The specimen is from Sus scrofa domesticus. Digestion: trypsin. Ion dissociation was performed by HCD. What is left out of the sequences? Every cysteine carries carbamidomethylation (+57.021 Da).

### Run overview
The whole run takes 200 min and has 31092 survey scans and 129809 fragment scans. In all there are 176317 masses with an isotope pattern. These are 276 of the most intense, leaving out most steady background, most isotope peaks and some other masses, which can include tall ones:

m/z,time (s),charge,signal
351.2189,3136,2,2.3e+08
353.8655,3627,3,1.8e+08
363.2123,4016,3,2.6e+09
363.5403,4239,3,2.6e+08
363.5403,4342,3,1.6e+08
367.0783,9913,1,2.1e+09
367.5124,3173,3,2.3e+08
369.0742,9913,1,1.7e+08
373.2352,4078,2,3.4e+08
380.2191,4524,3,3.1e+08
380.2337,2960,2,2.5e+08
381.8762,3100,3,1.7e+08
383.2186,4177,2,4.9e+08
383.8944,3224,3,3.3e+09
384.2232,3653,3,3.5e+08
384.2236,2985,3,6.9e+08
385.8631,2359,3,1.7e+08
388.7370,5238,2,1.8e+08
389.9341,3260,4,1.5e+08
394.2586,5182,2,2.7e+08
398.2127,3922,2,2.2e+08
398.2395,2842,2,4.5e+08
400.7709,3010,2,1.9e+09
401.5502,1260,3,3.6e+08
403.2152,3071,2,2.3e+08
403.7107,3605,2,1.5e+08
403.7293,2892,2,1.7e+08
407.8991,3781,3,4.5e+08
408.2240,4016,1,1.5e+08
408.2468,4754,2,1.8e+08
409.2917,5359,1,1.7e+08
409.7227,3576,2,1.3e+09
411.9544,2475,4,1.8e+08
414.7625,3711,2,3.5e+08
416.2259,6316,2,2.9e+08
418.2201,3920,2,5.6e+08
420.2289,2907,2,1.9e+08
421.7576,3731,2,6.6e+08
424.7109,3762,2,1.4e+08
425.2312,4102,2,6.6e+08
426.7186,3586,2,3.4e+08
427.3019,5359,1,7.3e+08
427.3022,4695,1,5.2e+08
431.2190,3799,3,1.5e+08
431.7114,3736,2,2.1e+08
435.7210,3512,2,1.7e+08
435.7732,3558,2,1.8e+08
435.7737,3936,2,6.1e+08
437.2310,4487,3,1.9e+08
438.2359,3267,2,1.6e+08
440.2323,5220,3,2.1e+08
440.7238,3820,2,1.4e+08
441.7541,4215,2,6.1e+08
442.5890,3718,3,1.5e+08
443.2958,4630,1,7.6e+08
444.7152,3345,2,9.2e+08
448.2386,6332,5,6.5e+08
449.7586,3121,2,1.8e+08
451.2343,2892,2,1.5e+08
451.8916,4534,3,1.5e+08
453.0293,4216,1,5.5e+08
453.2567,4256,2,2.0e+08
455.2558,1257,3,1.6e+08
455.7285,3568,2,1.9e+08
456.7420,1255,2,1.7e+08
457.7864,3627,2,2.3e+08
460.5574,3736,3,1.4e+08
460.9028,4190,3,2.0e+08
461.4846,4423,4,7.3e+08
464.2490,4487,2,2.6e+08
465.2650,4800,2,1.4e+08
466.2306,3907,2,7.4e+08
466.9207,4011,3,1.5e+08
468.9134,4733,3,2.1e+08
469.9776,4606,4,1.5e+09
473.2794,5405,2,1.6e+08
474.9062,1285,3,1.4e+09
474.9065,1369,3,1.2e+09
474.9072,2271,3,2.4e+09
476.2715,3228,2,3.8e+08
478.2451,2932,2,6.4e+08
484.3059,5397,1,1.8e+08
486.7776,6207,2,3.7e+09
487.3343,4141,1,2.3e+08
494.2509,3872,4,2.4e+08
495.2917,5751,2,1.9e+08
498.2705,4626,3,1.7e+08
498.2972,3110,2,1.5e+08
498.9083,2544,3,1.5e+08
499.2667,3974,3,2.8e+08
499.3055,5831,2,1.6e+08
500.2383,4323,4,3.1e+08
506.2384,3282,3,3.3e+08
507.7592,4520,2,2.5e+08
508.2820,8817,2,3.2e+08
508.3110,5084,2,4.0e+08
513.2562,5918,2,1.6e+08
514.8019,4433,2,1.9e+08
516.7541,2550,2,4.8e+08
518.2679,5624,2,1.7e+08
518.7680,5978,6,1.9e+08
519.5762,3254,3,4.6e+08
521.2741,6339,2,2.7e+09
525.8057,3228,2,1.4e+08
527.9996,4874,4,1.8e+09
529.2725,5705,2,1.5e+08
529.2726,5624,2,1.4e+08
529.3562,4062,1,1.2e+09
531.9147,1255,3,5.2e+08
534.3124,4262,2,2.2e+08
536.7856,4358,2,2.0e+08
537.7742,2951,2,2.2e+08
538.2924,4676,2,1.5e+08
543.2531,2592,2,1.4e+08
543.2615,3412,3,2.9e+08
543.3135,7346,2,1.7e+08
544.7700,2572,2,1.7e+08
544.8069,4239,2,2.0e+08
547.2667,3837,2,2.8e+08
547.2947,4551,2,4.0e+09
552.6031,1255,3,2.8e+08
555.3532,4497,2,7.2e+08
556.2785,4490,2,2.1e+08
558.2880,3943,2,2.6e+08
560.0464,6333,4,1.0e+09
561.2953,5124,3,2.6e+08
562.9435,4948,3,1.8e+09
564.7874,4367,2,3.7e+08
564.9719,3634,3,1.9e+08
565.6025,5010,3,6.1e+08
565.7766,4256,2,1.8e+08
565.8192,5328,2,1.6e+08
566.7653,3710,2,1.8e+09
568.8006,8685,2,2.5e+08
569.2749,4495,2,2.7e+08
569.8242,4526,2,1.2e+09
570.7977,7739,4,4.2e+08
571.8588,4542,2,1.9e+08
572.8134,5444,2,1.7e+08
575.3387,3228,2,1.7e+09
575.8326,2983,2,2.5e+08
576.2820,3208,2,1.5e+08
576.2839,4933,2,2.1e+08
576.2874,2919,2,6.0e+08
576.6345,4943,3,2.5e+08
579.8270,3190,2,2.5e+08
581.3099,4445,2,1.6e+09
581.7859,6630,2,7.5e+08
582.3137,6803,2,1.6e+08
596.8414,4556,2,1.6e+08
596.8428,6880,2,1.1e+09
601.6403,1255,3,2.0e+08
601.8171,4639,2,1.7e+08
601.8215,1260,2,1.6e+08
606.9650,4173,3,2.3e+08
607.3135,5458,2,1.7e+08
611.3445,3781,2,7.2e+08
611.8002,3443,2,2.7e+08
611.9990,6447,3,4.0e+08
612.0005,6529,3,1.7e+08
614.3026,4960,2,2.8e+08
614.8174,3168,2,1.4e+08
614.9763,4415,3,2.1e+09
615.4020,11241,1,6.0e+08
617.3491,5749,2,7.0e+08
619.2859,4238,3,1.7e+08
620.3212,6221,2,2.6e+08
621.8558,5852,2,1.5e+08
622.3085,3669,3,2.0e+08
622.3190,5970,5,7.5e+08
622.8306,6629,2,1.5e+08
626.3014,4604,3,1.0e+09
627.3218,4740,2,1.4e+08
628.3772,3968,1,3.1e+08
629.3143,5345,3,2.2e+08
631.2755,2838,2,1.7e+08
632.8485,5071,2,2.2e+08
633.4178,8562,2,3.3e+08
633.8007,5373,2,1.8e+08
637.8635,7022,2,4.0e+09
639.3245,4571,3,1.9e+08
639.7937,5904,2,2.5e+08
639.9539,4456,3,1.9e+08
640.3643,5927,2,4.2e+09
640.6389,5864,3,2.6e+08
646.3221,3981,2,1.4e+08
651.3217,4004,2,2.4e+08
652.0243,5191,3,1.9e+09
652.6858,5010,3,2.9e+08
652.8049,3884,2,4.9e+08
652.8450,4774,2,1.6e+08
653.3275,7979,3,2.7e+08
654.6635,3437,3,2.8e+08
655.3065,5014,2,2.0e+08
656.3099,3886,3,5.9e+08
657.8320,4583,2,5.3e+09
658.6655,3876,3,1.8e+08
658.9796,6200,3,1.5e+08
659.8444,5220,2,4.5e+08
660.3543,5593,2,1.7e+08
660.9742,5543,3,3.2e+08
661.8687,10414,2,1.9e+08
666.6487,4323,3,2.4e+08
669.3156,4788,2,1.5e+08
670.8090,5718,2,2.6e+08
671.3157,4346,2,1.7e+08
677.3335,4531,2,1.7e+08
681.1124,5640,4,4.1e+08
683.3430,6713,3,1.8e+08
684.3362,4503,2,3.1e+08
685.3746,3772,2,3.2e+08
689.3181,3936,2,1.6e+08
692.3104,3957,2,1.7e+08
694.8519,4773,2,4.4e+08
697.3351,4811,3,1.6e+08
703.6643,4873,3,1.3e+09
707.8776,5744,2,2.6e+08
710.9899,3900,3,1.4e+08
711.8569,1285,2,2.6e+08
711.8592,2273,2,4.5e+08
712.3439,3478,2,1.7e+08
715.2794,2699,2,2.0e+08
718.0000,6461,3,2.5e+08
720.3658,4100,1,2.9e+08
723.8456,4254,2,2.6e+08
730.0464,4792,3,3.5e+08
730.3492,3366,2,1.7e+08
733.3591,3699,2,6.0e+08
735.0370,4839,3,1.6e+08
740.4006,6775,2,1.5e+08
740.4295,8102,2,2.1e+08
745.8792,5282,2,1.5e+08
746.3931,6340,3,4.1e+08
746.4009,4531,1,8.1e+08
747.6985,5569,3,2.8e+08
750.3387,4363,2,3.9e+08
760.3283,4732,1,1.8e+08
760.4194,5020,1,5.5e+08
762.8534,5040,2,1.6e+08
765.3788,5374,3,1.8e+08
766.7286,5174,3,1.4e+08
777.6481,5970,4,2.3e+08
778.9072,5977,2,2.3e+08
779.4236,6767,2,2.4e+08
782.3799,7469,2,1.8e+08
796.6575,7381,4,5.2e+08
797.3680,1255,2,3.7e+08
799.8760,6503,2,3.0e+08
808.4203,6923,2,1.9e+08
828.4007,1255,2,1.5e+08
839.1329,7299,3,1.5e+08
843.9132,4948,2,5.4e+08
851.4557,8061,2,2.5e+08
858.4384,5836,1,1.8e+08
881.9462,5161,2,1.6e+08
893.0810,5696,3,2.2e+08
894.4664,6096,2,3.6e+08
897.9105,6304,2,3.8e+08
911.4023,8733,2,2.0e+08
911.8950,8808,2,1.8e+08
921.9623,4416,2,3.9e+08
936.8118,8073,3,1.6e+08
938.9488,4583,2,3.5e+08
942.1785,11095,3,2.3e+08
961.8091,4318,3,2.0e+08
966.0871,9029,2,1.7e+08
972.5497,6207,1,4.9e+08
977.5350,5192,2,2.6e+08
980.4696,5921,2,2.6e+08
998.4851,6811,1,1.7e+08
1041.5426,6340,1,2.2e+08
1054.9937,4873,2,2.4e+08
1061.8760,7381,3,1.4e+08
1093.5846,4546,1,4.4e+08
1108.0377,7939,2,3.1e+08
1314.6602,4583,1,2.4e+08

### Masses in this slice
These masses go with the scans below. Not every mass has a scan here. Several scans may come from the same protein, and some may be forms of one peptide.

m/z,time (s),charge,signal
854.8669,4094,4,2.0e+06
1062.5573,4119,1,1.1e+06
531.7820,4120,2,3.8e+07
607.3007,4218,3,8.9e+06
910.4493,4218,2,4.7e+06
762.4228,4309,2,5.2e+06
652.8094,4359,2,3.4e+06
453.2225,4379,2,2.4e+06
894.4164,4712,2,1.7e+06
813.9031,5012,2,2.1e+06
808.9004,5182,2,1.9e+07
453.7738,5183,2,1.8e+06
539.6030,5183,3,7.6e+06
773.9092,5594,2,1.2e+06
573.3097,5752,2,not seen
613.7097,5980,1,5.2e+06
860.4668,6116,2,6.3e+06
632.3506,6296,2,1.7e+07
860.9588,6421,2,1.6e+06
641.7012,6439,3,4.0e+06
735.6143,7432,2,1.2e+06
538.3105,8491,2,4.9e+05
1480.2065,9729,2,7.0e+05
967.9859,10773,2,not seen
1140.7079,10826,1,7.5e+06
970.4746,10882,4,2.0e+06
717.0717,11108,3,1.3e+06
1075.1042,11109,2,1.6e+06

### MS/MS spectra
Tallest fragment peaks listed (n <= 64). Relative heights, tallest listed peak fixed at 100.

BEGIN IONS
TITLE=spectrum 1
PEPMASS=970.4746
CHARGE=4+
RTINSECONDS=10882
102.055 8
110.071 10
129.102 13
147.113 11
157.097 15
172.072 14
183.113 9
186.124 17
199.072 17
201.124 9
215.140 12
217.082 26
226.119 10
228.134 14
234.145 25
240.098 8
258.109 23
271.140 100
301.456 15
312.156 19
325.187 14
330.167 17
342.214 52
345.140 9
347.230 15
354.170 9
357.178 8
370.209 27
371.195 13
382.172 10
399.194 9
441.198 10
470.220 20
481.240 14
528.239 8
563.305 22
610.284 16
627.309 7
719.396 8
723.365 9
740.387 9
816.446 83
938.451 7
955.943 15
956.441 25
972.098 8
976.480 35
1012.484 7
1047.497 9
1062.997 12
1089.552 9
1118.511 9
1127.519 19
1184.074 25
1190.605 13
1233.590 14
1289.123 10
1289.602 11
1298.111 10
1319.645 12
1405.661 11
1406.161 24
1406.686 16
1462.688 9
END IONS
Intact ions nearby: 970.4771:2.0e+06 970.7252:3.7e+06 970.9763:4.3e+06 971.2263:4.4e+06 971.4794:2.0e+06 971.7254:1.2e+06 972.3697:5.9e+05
Peptide candidates:
  VGNVQELSELSEQVLETLHDAMHETLCPGVTDISK	0.99
Source protein: Collagen alpha-3(VI) chain (COL6A3, A0A8D0XST9)
Peak annotations: immonium E 102.055 | immonium H 110.071 | a2 129.102 | y1 147.113 | b2 157.097 | internal-GN 172.072 | internal-LS-H2O 183.113 | internal-SE-H2O 199.072 | internal-LS 201.124 | internal-TL 215.140 | internal-SE 217.082 | internal-VQ 228.134 | y2 234.145 | internal-QE-H2O 240.098 | internal-QE 258.109 | b3 271.140 | internal-ELS-H2O 312.156 | internal-ELS 330.167 | a4 342.214 | internal-SEQ 345.140 | y3 347.230 | internal-VQE 357.178 | b4 370.209 | internal-QEL 371.195 | b5-NH3 481.240 | y5 563.305 | b6-NH3 610.284 | b6 627.309 | y7 719.396 | b7-NH3 723.365 | b7 740.387 | y8 816.446 | b9-H2O 938.451 | y17++ 955.943 | y17++ 13C 956.441 | y9 976.480 | y18++ 1012.484 | y19++ 1062.997 | y10 1089.552 | y20-H2O++ 1118.511 | y20++ 1127.519 | y21++ 1184.074 | y11 1190.605 | y22++ 1233.590 | y23-NH3++ 1289.123 | y12 1319.645 | y25++ 1405.661 | y25++ 13C 1406.161

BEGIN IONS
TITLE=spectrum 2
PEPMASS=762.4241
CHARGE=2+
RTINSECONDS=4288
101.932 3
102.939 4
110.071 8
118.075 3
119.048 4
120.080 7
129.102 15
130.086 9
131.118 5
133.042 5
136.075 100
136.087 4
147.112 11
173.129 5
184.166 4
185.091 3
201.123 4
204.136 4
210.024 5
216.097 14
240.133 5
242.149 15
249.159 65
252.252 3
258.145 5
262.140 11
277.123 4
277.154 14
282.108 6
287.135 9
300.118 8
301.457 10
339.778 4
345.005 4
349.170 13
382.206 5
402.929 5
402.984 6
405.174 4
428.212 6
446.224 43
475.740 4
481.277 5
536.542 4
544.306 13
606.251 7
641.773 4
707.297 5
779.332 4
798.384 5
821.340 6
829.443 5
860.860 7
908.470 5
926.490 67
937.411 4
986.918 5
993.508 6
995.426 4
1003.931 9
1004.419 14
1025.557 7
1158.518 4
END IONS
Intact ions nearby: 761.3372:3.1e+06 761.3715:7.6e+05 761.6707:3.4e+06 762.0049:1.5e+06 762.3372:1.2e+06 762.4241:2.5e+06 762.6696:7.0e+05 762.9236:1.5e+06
Peptide candidates:
  LQASVVPPTSPGVSGK	0.90
Source protein: Collagen alpha-3(VI) chain (COL6A3, A0A8D0XST9)
Peak annotations: y1-H2O 129.102 | y1-NH3 130.086 | y1 147.112 | y2 204.136 | internal-ASV-H2O 240.133 | b2 242.149 | internal-ASV 258.145 | internal-QAS 287.135 | b4-H2O 382.206 | b5-H2O 481.277 | y6 544.306 | y9 829.443 | y10-H2O 908.470 | y10 926.490 | y11 1025.557

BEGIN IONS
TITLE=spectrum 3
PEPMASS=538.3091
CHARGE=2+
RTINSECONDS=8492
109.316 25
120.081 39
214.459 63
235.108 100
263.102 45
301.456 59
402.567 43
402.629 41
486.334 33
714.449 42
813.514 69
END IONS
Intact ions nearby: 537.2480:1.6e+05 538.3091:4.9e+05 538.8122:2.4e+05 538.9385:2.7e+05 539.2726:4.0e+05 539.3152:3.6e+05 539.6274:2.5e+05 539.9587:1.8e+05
Peptide candidates:
  DFVDLVLVR	0.90
Source protein: StAR-related lipid transfer protein 5 (STARD5, A0A8D1BUF6)
Peak annotations: immonium F 120.081 | a2 235.108 | b2 263.102 | y4 486.334 | y6 714.449 | y7 813.514

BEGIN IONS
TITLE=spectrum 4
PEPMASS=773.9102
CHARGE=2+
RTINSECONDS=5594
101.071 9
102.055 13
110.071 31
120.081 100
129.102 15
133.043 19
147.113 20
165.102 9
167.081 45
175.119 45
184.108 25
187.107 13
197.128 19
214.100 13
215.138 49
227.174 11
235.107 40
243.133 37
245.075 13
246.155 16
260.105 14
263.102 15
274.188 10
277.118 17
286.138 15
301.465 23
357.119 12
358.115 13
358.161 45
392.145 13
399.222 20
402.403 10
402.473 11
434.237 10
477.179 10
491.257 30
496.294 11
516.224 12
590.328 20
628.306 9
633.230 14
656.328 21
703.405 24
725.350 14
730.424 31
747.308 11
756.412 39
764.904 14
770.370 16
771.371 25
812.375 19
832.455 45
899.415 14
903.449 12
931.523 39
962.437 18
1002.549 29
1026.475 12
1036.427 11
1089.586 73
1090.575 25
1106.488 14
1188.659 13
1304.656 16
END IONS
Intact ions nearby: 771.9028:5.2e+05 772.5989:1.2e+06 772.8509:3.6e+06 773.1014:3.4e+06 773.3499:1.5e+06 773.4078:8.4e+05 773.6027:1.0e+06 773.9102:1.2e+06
Peptide candidates:
  IEDVSAVEIVGGTTR selected as M+1	0.99
Source protein: Heat shock protein 105 kDa (Hsph1, A4UTN7)
Peak annotations: immonium E 102.055 | y1 175.119 | a2 215.138 | b2 243.133 | b3 358.161 | internal-EIVG 399.222 | y4 434.237 | y5 491.257 | y6 590.328 | y7 703.405 | prec-NH3++ 764.904 | y8 832.455 | y9 931.523 | y10 1002.549 | y11 1089.586 | y12 1188.659

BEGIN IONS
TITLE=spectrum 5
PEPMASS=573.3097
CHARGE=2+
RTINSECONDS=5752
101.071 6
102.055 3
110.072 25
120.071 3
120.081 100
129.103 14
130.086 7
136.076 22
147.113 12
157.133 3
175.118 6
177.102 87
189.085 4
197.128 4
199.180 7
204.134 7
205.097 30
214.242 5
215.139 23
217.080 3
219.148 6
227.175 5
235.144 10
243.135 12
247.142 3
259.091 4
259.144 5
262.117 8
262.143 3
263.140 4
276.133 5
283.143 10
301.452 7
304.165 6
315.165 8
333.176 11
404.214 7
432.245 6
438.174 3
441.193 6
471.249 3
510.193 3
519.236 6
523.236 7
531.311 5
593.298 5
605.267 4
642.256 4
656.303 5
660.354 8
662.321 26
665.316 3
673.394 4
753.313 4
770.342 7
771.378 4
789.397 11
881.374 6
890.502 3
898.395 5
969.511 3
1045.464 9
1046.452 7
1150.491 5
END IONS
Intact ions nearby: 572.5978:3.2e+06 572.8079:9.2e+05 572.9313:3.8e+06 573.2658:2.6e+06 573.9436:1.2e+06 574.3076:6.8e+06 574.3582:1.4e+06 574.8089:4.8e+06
Peptide candidates:
  ELLEEVVEGK selected as M+1	0.99
Source protein: Cingulin (CGN, A0A8D1RBR8)
Peak annotations: a1 102.055 | y1-H2O 129.103 | y1-NH3 130.086 | y1 147.113 | y2 204.134 | a2 215.139 | b2 243.135 | y3-H2O 315.165 | y3 333.176 | y4 432.245 | y5 531.311 | y6 660.354 | y7-H2O 771.378 | y7 789.397

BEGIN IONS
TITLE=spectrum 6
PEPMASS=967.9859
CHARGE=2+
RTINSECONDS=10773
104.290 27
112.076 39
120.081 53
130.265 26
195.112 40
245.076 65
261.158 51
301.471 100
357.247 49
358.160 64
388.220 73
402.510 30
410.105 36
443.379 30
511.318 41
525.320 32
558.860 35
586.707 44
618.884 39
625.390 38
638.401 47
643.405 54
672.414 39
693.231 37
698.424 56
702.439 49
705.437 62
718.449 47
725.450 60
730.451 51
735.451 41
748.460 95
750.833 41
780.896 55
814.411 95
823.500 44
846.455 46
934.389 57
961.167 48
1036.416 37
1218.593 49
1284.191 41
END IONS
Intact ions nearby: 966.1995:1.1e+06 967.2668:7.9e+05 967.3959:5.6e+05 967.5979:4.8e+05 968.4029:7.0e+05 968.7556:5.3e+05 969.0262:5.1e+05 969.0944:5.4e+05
Peptide candidates:
  EDLVFIFWAPECAPLK	0.35
Source protein: Cofilin-1 (CFL1, P10668), if the peptide is right
Peak annotations: immonium F 120.081 | b2 245.076 | y3 357.247 | b3 358.160 | y13-NH3++ 780.896 | y7 814.411 | y10 1218.593

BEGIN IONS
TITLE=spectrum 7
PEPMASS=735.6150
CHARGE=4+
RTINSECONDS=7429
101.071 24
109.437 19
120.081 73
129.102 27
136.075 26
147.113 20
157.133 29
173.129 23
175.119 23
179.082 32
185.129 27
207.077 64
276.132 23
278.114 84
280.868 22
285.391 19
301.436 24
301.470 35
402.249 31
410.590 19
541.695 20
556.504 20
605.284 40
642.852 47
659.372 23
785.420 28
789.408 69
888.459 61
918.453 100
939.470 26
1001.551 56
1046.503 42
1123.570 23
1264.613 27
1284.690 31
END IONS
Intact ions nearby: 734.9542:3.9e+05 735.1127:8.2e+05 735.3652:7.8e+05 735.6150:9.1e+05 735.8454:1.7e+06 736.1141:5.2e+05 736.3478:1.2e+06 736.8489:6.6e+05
Peptide candidates:
  IAQNDHDLGDTSTVADPSVITQLFSHR selected as M+2	0.85
Source protein: Propionate--CoA ligase (ACSS2, A0A8D1WY44)
Peak annotations: immonium Q 101.071 | immonium F 120.081 | a2 157.133 | y1 175.119 | b2 185.129 | y11++ 642.852 | y5 659.372 | y14++ 785.420 | y7 888.459 | y25+++ 918.453 | y8 1001.551 | y11 1284.690

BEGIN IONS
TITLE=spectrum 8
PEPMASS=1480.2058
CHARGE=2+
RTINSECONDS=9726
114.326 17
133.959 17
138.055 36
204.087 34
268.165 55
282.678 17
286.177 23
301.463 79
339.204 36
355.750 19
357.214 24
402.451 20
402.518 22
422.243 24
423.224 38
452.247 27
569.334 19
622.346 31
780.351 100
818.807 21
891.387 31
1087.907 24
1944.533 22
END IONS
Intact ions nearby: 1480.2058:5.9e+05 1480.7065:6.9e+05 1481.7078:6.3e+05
Peptide candidates:
  VSVVATTPAGPVEAFDFAEYQPEMFEK	0.60
Source protein: Collagen alpha-3(VI) chain (COL6A3, A0A8D0XST9), if the peptide is right
Peak annotations: b3-H2O 268.165 | b3 286.177 | internal-SVVA 357.214 | internal-PAGPV 422.243 | y3 423.224 | y6 780.351 | y7-NH3 891.387

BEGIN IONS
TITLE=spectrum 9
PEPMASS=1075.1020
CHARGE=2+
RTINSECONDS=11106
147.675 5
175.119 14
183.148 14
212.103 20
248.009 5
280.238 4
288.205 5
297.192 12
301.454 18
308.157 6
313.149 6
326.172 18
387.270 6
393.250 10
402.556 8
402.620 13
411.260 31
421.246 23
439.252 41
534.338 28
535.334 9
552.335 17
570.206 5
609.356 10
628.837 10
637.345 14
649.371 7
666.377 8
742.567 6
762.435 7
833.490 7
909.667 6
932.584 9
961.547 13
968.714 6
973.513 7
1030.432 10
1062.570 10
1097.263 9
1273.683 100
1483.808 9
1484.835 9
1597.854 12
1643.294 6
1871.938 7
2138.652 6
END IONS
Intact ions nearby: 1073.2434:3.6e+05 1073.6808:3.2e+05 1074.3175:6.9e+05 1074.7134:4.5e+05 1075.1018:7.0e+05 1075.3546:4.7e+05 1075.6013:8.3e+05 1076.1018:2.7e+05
Peptide candidates:
  (-17.03)-QLTLLGGPIPNTGAALDFVLR	0.99
Source protein: Collagen alpha-3(VI) chain (COL6A3, A0A8D0XST9)
Peak annotations: y1 175.119 | internal-PN 212.103 | y2 288.205 | b3-H2O 308.157 | internal-PNT 313.149 | b3 326.172 | y3 387.270 | a4 411.260 | b4-H2O 421.246 | b4 439.252 | y4 534.338 | b5 552.335 | b6 609.356 | y12-NH3++ 628.837 | y12++ 637.345 | y5 649.371 | b7 666.377 | y7 833.490 | y9 961.547 | y12 1273.683 | y14 1483.808 | y16 1597.854

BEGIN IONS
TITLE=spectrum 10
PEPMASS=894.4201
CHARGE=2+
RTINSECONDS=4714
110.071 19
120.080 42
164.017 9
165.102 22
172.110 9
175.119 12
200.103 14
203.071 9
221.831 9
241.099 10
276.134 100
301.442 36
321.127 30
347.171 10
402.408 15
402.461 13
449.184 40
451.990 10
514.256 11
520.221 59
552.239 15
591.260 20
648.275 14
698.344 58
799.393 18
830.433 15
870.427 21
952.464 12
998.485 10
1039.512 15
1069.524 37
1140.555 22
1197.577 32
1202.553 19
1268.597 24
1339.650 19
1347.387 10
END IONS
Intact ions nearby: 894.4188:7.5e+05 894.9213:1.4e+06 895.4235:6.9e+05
Peptide candidates:
  (+42.01)-MFQAAGAAQATPSHETK	0.99
Source protein: LIM domain containing 2 (A0A8D1L193)
Peak annotations: immonium H 110.071 | immonium F 120.080 | internal-QA 200.103 | internal-FQ 276.134 | b2 321.127 | internal-FQA 347.171 | b3 449.184 | y4 514.256 | b4 520.221 | internal-PSHET 552.239 | b5 591.260 | b6 648.275 | y6 698.344 | y7 799.393 | y8 870.427 | y9 998.485 | y10 1069.524 | y11 1140.555 | y12 1197.577 | y14 1339.650

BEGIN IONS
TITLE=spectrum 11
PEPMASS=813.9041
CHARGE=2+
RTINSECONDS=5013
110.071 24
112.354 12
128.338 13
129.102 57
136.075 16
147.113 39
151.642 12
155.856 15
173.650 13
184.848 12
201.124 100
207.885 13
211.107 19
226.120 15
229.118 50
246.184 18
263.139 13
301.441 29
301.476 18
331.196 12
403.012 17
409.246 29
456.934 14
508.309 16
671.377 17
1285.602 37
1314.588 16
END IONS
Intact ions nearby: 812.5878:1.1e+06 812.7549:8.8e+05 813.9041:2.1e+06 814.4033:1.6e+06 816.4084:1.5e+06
Peptide candidates:
  EVIGDGEQQYVYVK	0.99
Source protein: Endoribonuclease LACTB2 (LACTB2, F1RU12)
Peak annotations: y1-H2O 129.102 | immonium Y 136.075 | y1 147.113 | a2 201.124 | b2-H2O 211.107 | b2 229.118 | y2 246.184 | internal-YV 263.139 | y3 409.246 | y4 508.309 | y5 671.377 | y11 1285.602

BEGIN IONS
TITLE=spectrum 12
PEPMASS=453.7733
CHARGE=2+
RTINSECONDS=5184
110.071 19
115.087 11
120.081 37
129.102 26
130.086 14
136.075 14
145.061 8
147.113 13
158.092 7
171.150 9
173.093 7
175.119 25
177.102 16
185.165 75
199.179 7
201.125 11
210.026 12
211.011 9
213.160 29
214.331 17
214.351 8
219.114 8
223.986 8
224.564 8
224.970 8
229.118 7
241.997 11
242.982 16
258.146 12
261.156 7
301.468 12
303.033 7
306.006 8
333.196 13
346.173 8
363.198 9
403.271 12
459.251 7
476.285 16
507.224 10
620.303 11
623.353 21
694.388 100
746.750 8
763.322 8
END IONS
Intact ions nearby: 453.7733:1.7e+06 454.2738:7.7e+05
Peptide candidates:
  LVAFLTSR	0.99
Source protein: Collagen alpha-3(VI) chain (COL6A3, A0A8D0XST9)
Peak annotations: immonium F 120.081 | y1-NH3 158.092 | y1 175.119 | a2 185.165 | b2 213.160 | internal-AF 219.114 | y3-NH3 346.173 | y3 363.198 | y4-NH3 459.251 | y4 476.285 | y5 623.353 | y6 694.388

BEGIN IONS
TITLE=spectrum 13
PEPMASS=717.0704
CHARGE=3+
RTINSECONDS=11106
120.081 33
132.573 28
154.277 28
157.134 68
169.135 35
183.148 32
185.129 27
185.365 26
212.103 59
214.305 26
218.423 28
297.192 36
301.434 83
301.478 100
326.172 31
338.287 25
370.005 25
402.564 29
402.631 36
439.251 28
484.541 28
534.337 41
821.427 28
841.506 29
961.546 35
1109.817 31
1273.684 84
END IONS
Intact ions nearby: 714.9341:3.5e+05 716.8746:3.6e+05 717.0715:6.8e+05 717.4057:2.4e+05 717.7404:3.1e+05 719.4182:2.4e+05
Same neutral mass as scan 9, at another charge and at about the same time. Shared peaks include that scan's b3, b4, y4, y9 and y12.
Peptide candidates:
  (-17.03)-QLTLLGGPIPNTGAALDFVLR	0.90
Source protein: Collagen alpha-3(VI) chain (COL6A3, A0A8D0XST9)
Peak annotations: immonium F 120.081 | internal-GGP 212.103 | b3 326.172 | b4 439.251 | y4 534.337 | y9 961.546 | y12 1273.684

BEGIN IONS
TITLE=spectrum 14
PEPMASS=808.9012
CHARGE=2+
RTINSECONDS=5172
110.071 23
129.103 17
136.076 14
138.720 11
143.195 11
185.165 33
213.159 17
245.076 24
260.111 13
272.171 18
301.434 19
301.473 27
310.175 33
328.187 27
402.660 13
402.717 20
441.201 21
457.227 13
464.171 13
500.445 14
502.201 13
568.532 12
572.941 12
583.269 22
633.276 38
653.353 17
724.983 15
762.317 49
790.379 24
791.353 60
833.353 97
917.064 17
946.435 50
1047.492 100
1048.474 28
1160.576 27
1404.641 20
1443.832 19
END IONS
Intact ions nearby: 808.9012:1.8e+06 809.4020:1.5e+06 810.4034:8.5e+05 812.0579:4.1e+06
Peptide candidates:
  IVDELTIAESNCPR	0.99
Source protein: Collagen alpha-3(VI) chain (COL6A3, A0A8D0XST9)
Peak annotations: a2 185.165 | b2 213.159 | internal-DE 245.076 | y2 272.171 | b3-H2O 310.175 | b3 328.187 | b4 457.227 | y5 633.276 | b6-H2O 653.353 | y6 762.317 | y7 833.353 | y8 946.435 | y9 1047.492 | y10 1160.576 | y12 1404.641

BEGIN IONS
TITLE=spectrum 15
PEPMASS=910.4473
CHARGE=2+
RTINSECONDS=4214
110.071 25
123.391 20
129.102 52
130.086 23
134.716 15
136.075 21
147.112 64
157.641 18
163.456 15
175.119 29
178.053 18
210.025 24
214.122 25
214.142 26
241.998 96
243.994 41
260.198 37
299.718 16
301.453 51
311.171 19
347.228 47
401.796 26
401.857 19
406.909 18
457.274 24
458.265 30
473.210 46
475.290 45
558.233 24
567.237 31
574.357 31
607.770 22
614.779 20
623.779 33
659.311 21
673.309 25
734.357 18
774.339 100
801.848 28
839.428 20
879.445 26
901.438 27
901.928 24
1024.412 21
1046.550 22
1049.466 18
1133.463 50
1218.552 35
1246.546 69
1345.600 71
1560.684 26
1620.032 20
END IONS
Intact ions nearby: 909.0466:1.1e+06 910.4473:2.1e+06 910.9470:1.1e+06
Peptide candidates:
  GSRGDSVDQCALVQSIK	0.99
Source protein: Collagen alpha-3(VI) chain (COL6A3, A0A8D0XST9)
Peak annotations: y1-H2O 129.102 | y1-NH3 130.086 | y1 147.112 | y2 260.198 | y3 347.228 | y4-H2O 457.274 | y4-NH3 458.265 | b5 473.210 | y4 475.290 | b11-H2O++ 558.233 | b11++ 567.237 | y5 574.357 | b12-H2O++ 614.779 | b12++ 623.779 | b7 659.311 | b13++ 673.309 | b8 774.339 | prec-H2O++ 901.438 | prec-NH3++ 901.928 | y9 1046.550 | b11 1133.463 | a12 1218.552 | b12 1246.546 | b13 1345.600 | b15 1560.684

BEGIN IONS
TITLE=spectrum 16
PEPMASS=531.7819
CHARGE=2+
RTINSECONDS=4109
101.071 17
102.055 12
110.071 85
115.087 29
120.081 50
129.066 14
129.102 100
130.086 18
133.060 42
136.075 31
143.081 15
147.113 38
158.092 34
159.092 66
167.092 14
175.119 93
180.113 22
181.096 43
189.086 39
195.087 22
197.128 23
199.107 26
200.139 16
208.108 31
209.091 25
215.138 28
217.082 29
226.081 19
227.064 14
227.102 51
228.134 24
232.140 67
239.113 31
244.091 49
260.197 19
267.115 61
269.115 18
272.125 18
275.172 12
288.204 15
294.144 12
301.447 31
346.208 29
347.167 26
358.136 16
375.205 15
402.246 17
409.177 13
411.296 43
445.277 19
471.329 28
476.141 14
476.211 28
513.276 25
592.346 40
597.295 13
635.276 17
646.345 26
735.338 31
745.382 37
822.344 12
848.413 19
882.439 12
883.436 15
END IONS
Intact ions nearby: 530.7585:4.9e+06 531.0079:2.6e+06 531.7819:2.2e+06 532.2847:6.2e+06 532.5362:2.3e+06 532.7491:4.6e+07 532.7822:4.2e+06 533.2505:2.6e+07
Peptide candidates:
  DQNIFVAQK	0.99
Source protein: Collagen alpha-3(VI) chain (COL6A3, A0A8D0XST9)
Peak annotations: immonium Q 101.071 | immonium F 120.081 | y1-H2O 129.102 | y1-NH3 130.086 | y1 147.113 | b2-H2O 226.081 | b2-NH3 227.064 | b2 244.091 | y2 275.172 | y3 346.208 | b3 358.136 | y4 445.277 | y5 592.346

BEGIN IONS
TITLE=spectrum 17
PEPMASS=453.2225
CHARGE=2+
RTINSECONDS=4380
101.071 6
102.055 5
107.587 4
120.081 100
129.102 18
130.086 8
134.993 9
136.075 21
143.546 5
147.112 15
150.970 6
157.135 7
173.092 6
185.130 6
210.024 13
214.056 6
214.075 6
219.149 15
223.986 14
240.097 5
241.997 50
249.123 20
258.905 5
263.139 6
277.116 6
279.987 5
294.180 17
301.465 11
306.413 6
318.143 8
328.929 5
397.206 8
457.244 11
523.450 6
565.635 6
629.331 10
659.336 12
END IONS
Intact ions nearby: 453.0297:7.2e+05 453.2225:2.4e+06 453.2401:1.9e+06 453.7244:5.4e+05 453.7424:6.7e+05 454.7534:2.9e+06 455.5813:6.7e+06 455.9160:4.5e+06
Peptide candidates:
  FEATYFK	0.95
Source protein: Propionate--CoA ligase (ACSS2, A0A8D1WY44)
Peak annotations: immonium E 102.055 | immonium F 120.081 | y1-H2O 129.102 | y1-NH3 130.086 | immonium Y 136.075 | y1 147.112 | internal-AT 173.092 | a2 249.123 | b2 277.116 | y2 294.180 | y3 457.244 | y5 629.331

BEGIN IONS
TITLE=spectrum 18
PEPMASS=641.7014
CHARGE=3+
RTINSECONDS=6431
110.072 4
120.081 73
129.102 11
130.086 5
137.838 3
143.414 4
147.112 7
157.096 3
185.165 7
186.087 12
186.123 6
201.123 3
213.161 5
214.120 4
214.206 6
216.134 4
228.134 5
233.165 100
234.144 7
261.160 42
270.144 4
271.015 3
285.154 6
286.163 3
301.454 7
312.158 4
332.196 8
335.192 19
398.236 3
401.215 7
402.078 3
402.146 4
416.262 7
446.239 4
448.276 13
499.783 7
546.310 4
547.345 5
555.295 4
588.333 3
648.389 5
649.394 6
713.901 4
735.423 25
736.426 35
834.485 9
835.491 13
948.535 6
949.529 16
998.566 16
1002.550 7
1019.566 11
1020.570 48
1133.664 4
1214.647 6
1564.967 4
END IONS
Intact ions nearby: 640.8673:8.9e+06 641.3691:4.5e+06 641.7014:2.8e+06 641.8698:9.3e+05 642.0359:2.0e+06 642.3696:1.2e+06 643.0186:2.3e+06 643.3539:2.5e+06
Peptide candidates:
  RINIGGALEYVSKNIFK selected as M+1	0.90
Source protein: Collagen alpha-3(VI) chain (COL6A3, A0A8D0XST9)
Peak annotations: immonium F 120.081 | y1-H2O 129.102 | y1-NH3 130.086 | y1 147.112 | internal-GGA 186.087 | internal-IGG 228.134 | y4++ 261.160 | internal-NIG 285.154 | b8++ 398.236 | y8++ 499.783 | y9-H2O++ 555.295 | y5 649.394 | y6 736.426 | y7 835.491 | y8 998.566

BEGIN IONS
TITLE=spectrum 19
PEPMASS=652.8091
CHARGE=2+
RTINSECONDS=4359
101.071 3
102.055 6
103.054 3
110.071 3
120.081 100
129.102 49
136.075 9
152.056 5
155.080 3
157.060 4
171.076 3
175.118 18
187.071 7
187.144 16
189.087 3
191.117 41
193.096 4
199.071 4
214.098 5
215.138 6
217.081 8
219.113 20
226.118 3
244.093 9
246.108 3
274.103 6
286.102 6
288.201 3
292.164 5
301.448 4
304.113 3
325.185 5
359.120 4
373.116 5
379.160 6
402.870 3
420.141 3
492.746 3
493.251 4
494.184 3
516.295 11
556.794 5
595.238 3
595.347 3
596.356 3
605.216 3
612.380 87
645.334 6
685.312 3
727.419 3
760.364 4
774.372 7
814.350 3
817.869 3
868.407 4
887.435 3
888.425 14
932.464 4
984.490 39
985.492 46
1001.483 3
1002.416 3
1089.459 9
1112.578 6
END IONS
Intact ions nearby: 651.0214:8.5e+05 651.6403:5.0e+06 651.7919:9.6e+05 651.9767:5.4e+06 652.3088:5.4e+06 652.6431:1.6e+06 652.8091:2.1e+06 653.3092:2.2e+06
Peptide candidates:
  SSELNEEPLMR	0.98
Source protein: Collagen alpha-3(VI) chain (COL6A3, A0A8D0XST9)
Peak annotations: immonium E 102.055 | b2-H2O 157.060 | y1 175.118 | b3-H2O 286.102 | b3 304.113 | y8-NH3++ 492.746 | y8-NH3++ 13C 493.251 | y4 516.295 | y5 645.334 | y6 774.372 | y7 888.425 | y8-NH3 984.490 | y8-NH3 13C 985.492

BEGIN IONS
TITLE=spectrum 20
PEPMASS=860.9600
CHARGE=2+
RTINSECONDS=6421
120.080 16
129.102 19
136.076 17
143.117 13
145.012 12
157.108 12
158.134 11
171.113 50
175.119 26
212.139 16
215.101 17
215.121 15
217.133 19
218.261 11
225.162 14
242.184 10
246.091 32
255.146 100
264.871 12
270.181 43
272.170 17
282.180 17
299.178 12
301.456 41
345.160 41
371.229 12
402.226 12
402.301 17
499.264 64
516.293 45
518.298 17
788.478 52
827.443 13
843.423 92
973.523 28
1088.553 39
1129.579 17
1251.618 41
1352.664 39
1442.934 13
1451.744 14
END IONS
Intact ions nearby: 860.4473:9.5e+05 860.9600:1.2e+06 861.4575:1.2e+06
Peptide candidates:
  VAVVTYN(+0.98)NEVITEIR	0.95
Source protein: Collagen alpha-3(VI) chain (COL6A3, A0A8D0XST9)
Peak annotations: immonium Y 136.076 | a2 143.117 | y1-H2O 157.108 | b2 171.113 | y1 175.119 | a3 242.184 | b3 270.181 | internal-AVVT 371.229 | y4 518.298 | y8 973.523 | y9 1088.553 | y10 1251.618 | y11 1352.664 | y12 1451.744

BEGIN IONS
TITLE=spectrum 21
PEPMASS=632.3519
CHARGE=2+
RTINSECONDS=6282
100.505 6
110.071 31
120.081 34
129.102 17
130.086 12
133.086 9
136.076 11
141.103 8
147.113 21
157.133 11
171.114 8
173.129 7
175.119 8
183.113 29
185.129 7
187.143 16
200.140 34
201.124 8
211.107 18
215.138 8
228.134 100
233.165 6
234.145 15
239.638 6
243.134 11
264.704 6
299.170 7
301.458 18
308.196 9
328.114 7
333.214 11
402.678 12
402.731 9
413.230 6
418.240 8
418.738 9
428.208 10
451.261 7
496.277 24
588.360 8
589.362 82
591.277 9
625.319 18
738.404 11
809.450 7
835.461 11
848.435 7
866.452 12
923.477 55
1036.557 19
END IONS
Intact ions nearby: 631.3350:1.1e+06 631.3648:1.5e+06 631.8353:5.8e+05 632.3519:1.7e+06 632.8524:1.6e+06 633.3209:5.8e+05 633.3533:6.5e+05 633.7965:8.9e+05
Peptide candidates:
  INIGGALEYVSK	0.99
Source protein: Collagen alpha-3(VI) chain (COL6A3, A0A8D0XST9)
Peak annotations: y1-H2O 129.102 | y1-NH3 130.086 | immonium Y 136.076 | y1 147.113 | internal-AL-CO 157.133 | internal-IG 171.114 | internal-AL 185.129 | a2 200.140 | b2-NH3 211.107 | internal-LE-CO 215.138 | b2 228.134 | y2 234.145 | internal-LE 243.134 | internal-IGGA 299.170 | y3 333.214 | y4 496.277 | y5 625.319 | y6 738.404 | y7 809.450 | y8 866.452 | y9 923.477 | y10 1036.557

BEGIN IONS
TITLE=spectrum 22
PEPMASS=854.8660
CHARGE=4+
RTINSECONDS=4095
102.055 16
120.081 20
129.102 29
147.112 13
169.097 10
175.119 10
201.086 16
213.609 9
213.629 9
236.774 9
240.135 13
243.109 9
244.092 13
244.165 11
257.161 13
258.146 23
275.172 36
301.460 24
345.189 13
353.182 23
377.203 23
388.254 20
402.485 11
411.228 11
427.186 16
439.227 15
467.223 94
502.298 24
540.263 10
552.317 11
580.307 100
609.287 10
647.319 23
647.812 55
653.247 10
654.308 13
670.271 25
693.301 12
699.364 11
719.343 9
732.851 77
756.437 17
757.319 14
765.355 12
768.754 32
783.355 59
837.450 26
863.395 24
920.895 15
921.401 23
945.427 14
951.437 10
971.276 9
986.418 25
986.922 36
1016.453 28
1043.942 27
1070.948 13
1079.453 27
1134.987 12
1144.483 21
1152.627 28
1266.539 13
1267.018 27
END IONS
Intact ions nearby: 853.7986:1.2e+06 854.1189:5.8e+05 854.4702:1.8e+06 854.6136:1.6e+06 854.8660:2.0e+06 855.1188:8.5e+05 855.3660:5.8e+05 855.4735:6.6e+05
Peptide candidates:
  IPAEENEVSSAEADMDCQHQRPPENSDTEK selected as M+3	0.95
Source protein: Heat shock protein 105 kDa (Hsph1, A4UTN7)
Peak annotations: immonium E 102.055 | y1-H2O 129.102 | y1 147.112 | y2-H2O 258.146 | y3 377.203 | b4 411.228 | internal-PAEE 427.186 | b5 540.263 | b6 654.308 | internal-PAEENE 670.271 | y6 693.301 | y12++ 719.343 | b7-H2O 765.355 | b7 783.355 | y14++ 863.395 | y15++ 920.895 | y15++ 13C 921.401 | b9-H2O 951.437 | y16++ 986.418 | y16++ 13C 986.922 | y9 1016.453 | y17++ 1043.942 | y18-NH3++ 1070.948 | y18++ 1079.453 | y19-H2O++ 1134.987 | y22++ 1266.539

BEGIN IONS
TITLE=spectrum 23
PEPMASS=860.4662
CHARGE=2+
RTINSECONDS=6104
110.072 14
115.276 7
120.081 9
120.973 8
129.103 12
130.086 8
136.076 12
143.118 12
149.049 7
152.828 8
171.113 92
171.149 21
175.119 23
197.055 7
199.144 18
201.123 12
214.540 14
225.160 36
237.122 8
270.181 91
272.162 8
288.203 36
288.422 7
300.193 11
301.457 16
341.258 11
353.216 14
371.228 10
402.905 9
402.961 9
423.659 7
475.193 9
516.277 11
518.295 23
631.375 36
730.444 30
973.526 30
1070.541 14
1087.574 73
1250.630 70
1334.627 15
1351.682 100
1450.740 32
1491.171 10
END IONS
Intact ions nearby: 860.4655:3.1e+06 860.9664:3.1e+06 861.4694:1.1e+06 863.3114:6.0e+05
Relative to scan 20, the neutral mass is about 0.99 Da lighter. The peaks in common include that scan's b2, b3, y1, y4 and y8. Shifted by that mass: that scan's y9 to 1087.574, y10 to 1250.630, y11 to 1351.682, y12 to 1450.740.
Peptide candidates:
  VAVVTYNNEVITEIR	0.99
Source protein: Collagen alpha-3(VI) chain (COL6A3, A0A8D0XST9)
Peak annotations: immonium Y 136.076 | a2 143.118 | b2 171.113 | internal-VV-CO 171.149 | y1 175.119 | internal-VV 199.144 | internal-VT 201.123 | b3 270.181 | y2 288.203 | internal-VVT 300.193 | internal-AVVT 371.228 | y4 518.295 | y5 631.375 | y6 730.444 | y8 973.526 | y9-NH3 1070.541 | y9 1087.574 | y10 1250.630 | y11 1351.682 | y12 1450.740

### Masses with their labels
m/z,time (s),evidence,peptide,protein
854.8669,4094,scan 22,IPAEENEVSSAEADMDCQHQRPPENSDTEK selected as M+3,Hsph1
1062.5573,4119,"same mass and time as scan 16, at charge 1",DQNIFVAQK,COL6A3
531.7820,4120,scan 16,DQNIFVAQK,COL6A3
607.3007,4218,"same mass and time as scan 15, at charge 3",GSRGDSVDQCALVQSIK,COL6A3
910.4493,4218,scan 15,GSRGDSVDQCALVQSIK,COL6A3
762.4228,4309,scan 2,LQASVVPPTSPGVSGK,COL6A3
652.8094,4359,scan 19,SSELNEEPLMR,COL6A3
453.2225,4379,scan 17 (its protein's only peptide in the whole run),FEATYFK,ACSS2 (rests on one peptide)
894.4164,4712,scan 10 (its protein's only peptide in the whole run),(+42.01)-MFQAAGAAQATPSHETK,LIM domain containing 2 (A0A8D1L193) (rests on one peptide)
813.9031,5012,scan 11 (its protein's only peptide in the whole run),EVIGDGEQQYVYVK,LACTB2 (rests on one peptide)
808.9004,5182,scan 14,IVDELTIAESNCPR,COL6A3
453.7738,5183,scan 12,LVAFLTSR,COL6A3
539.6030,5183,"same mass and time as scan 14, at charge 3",IVDELTIAESNCPR,COL6A3
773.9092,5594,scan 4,IEDVSAVEIVGGTTR selected as M+1,Hsph1
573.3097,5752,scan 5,ELLEEVVEGK selected as M+1,CGN
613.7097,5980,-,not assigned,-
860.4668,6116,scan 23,VAVVTYNNEVITEIR,COL6A3
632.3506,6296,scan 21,INIGGALEYVSK,COL6A3
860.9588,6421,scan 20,VAVVTYN(+0.98)NEVITEIR,COL6A3
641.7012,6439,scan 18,RINIGGALEYVSKNIFK selected as M+1,COL6A3
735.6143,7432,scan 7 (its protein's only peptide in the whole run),IAQNDHDLGDTSTVADPSVITQLFSHR selected as M+2,ACSS2 (rests on one peptide)
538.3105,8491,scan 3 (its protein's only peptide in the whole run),DFVDLVLVR,STARD5 (rests on one peptide)
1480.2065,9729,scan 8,VSVVATTPAGPVEAFDFAEYQPEMFEK (uncertain),"COL6A3, if the peptide is right"
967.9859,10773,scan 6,EDLVFIFWAPECAPLK (only a guess),"CFL1, if the peptide is right"
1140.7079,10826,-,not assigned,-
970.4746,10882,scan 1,VGNVQELSELSEQVLETLHDAMHETLCPGVTDISK,COL6A3
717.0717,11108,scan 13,(-17.03)-QLTLLGGPIPNTGAALDFVLR,COL6A3
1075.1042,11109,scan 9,(-17.03)-QLTLLGGPIPNTGAALDFVLR,COL6A3

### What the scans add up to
- Scans 1, 2, 9, 12, 13, 14, 15, 16, 18, 19, 20, 21 and 23: 11 peptides of Collagen alpha-3(VI) chain (COL6A3, A0A8D0XST9). These scans cover residues 1096-1116, 1215-1230, 1308-1324, 1798-1832, 1847-1855, 2367-2383, 2427-2440, 2444-2458, 2697-2704 and 2800-2810 of its 3191 residues. Scan 8 may belong here too.
- Scans 4 and 22: 2 peptides of Heat shock protein 105 kDa (Hsph1, A4UTN7). These scans cover residues 332-346 and 501-530 of its 859 residues.
- Scans 7 and 17: 2 peptides of Propionate--CoA ligase (ACSS2, A0A8D1WY44). These scans cover residues 549-555 and 683-709 of its 714 residues.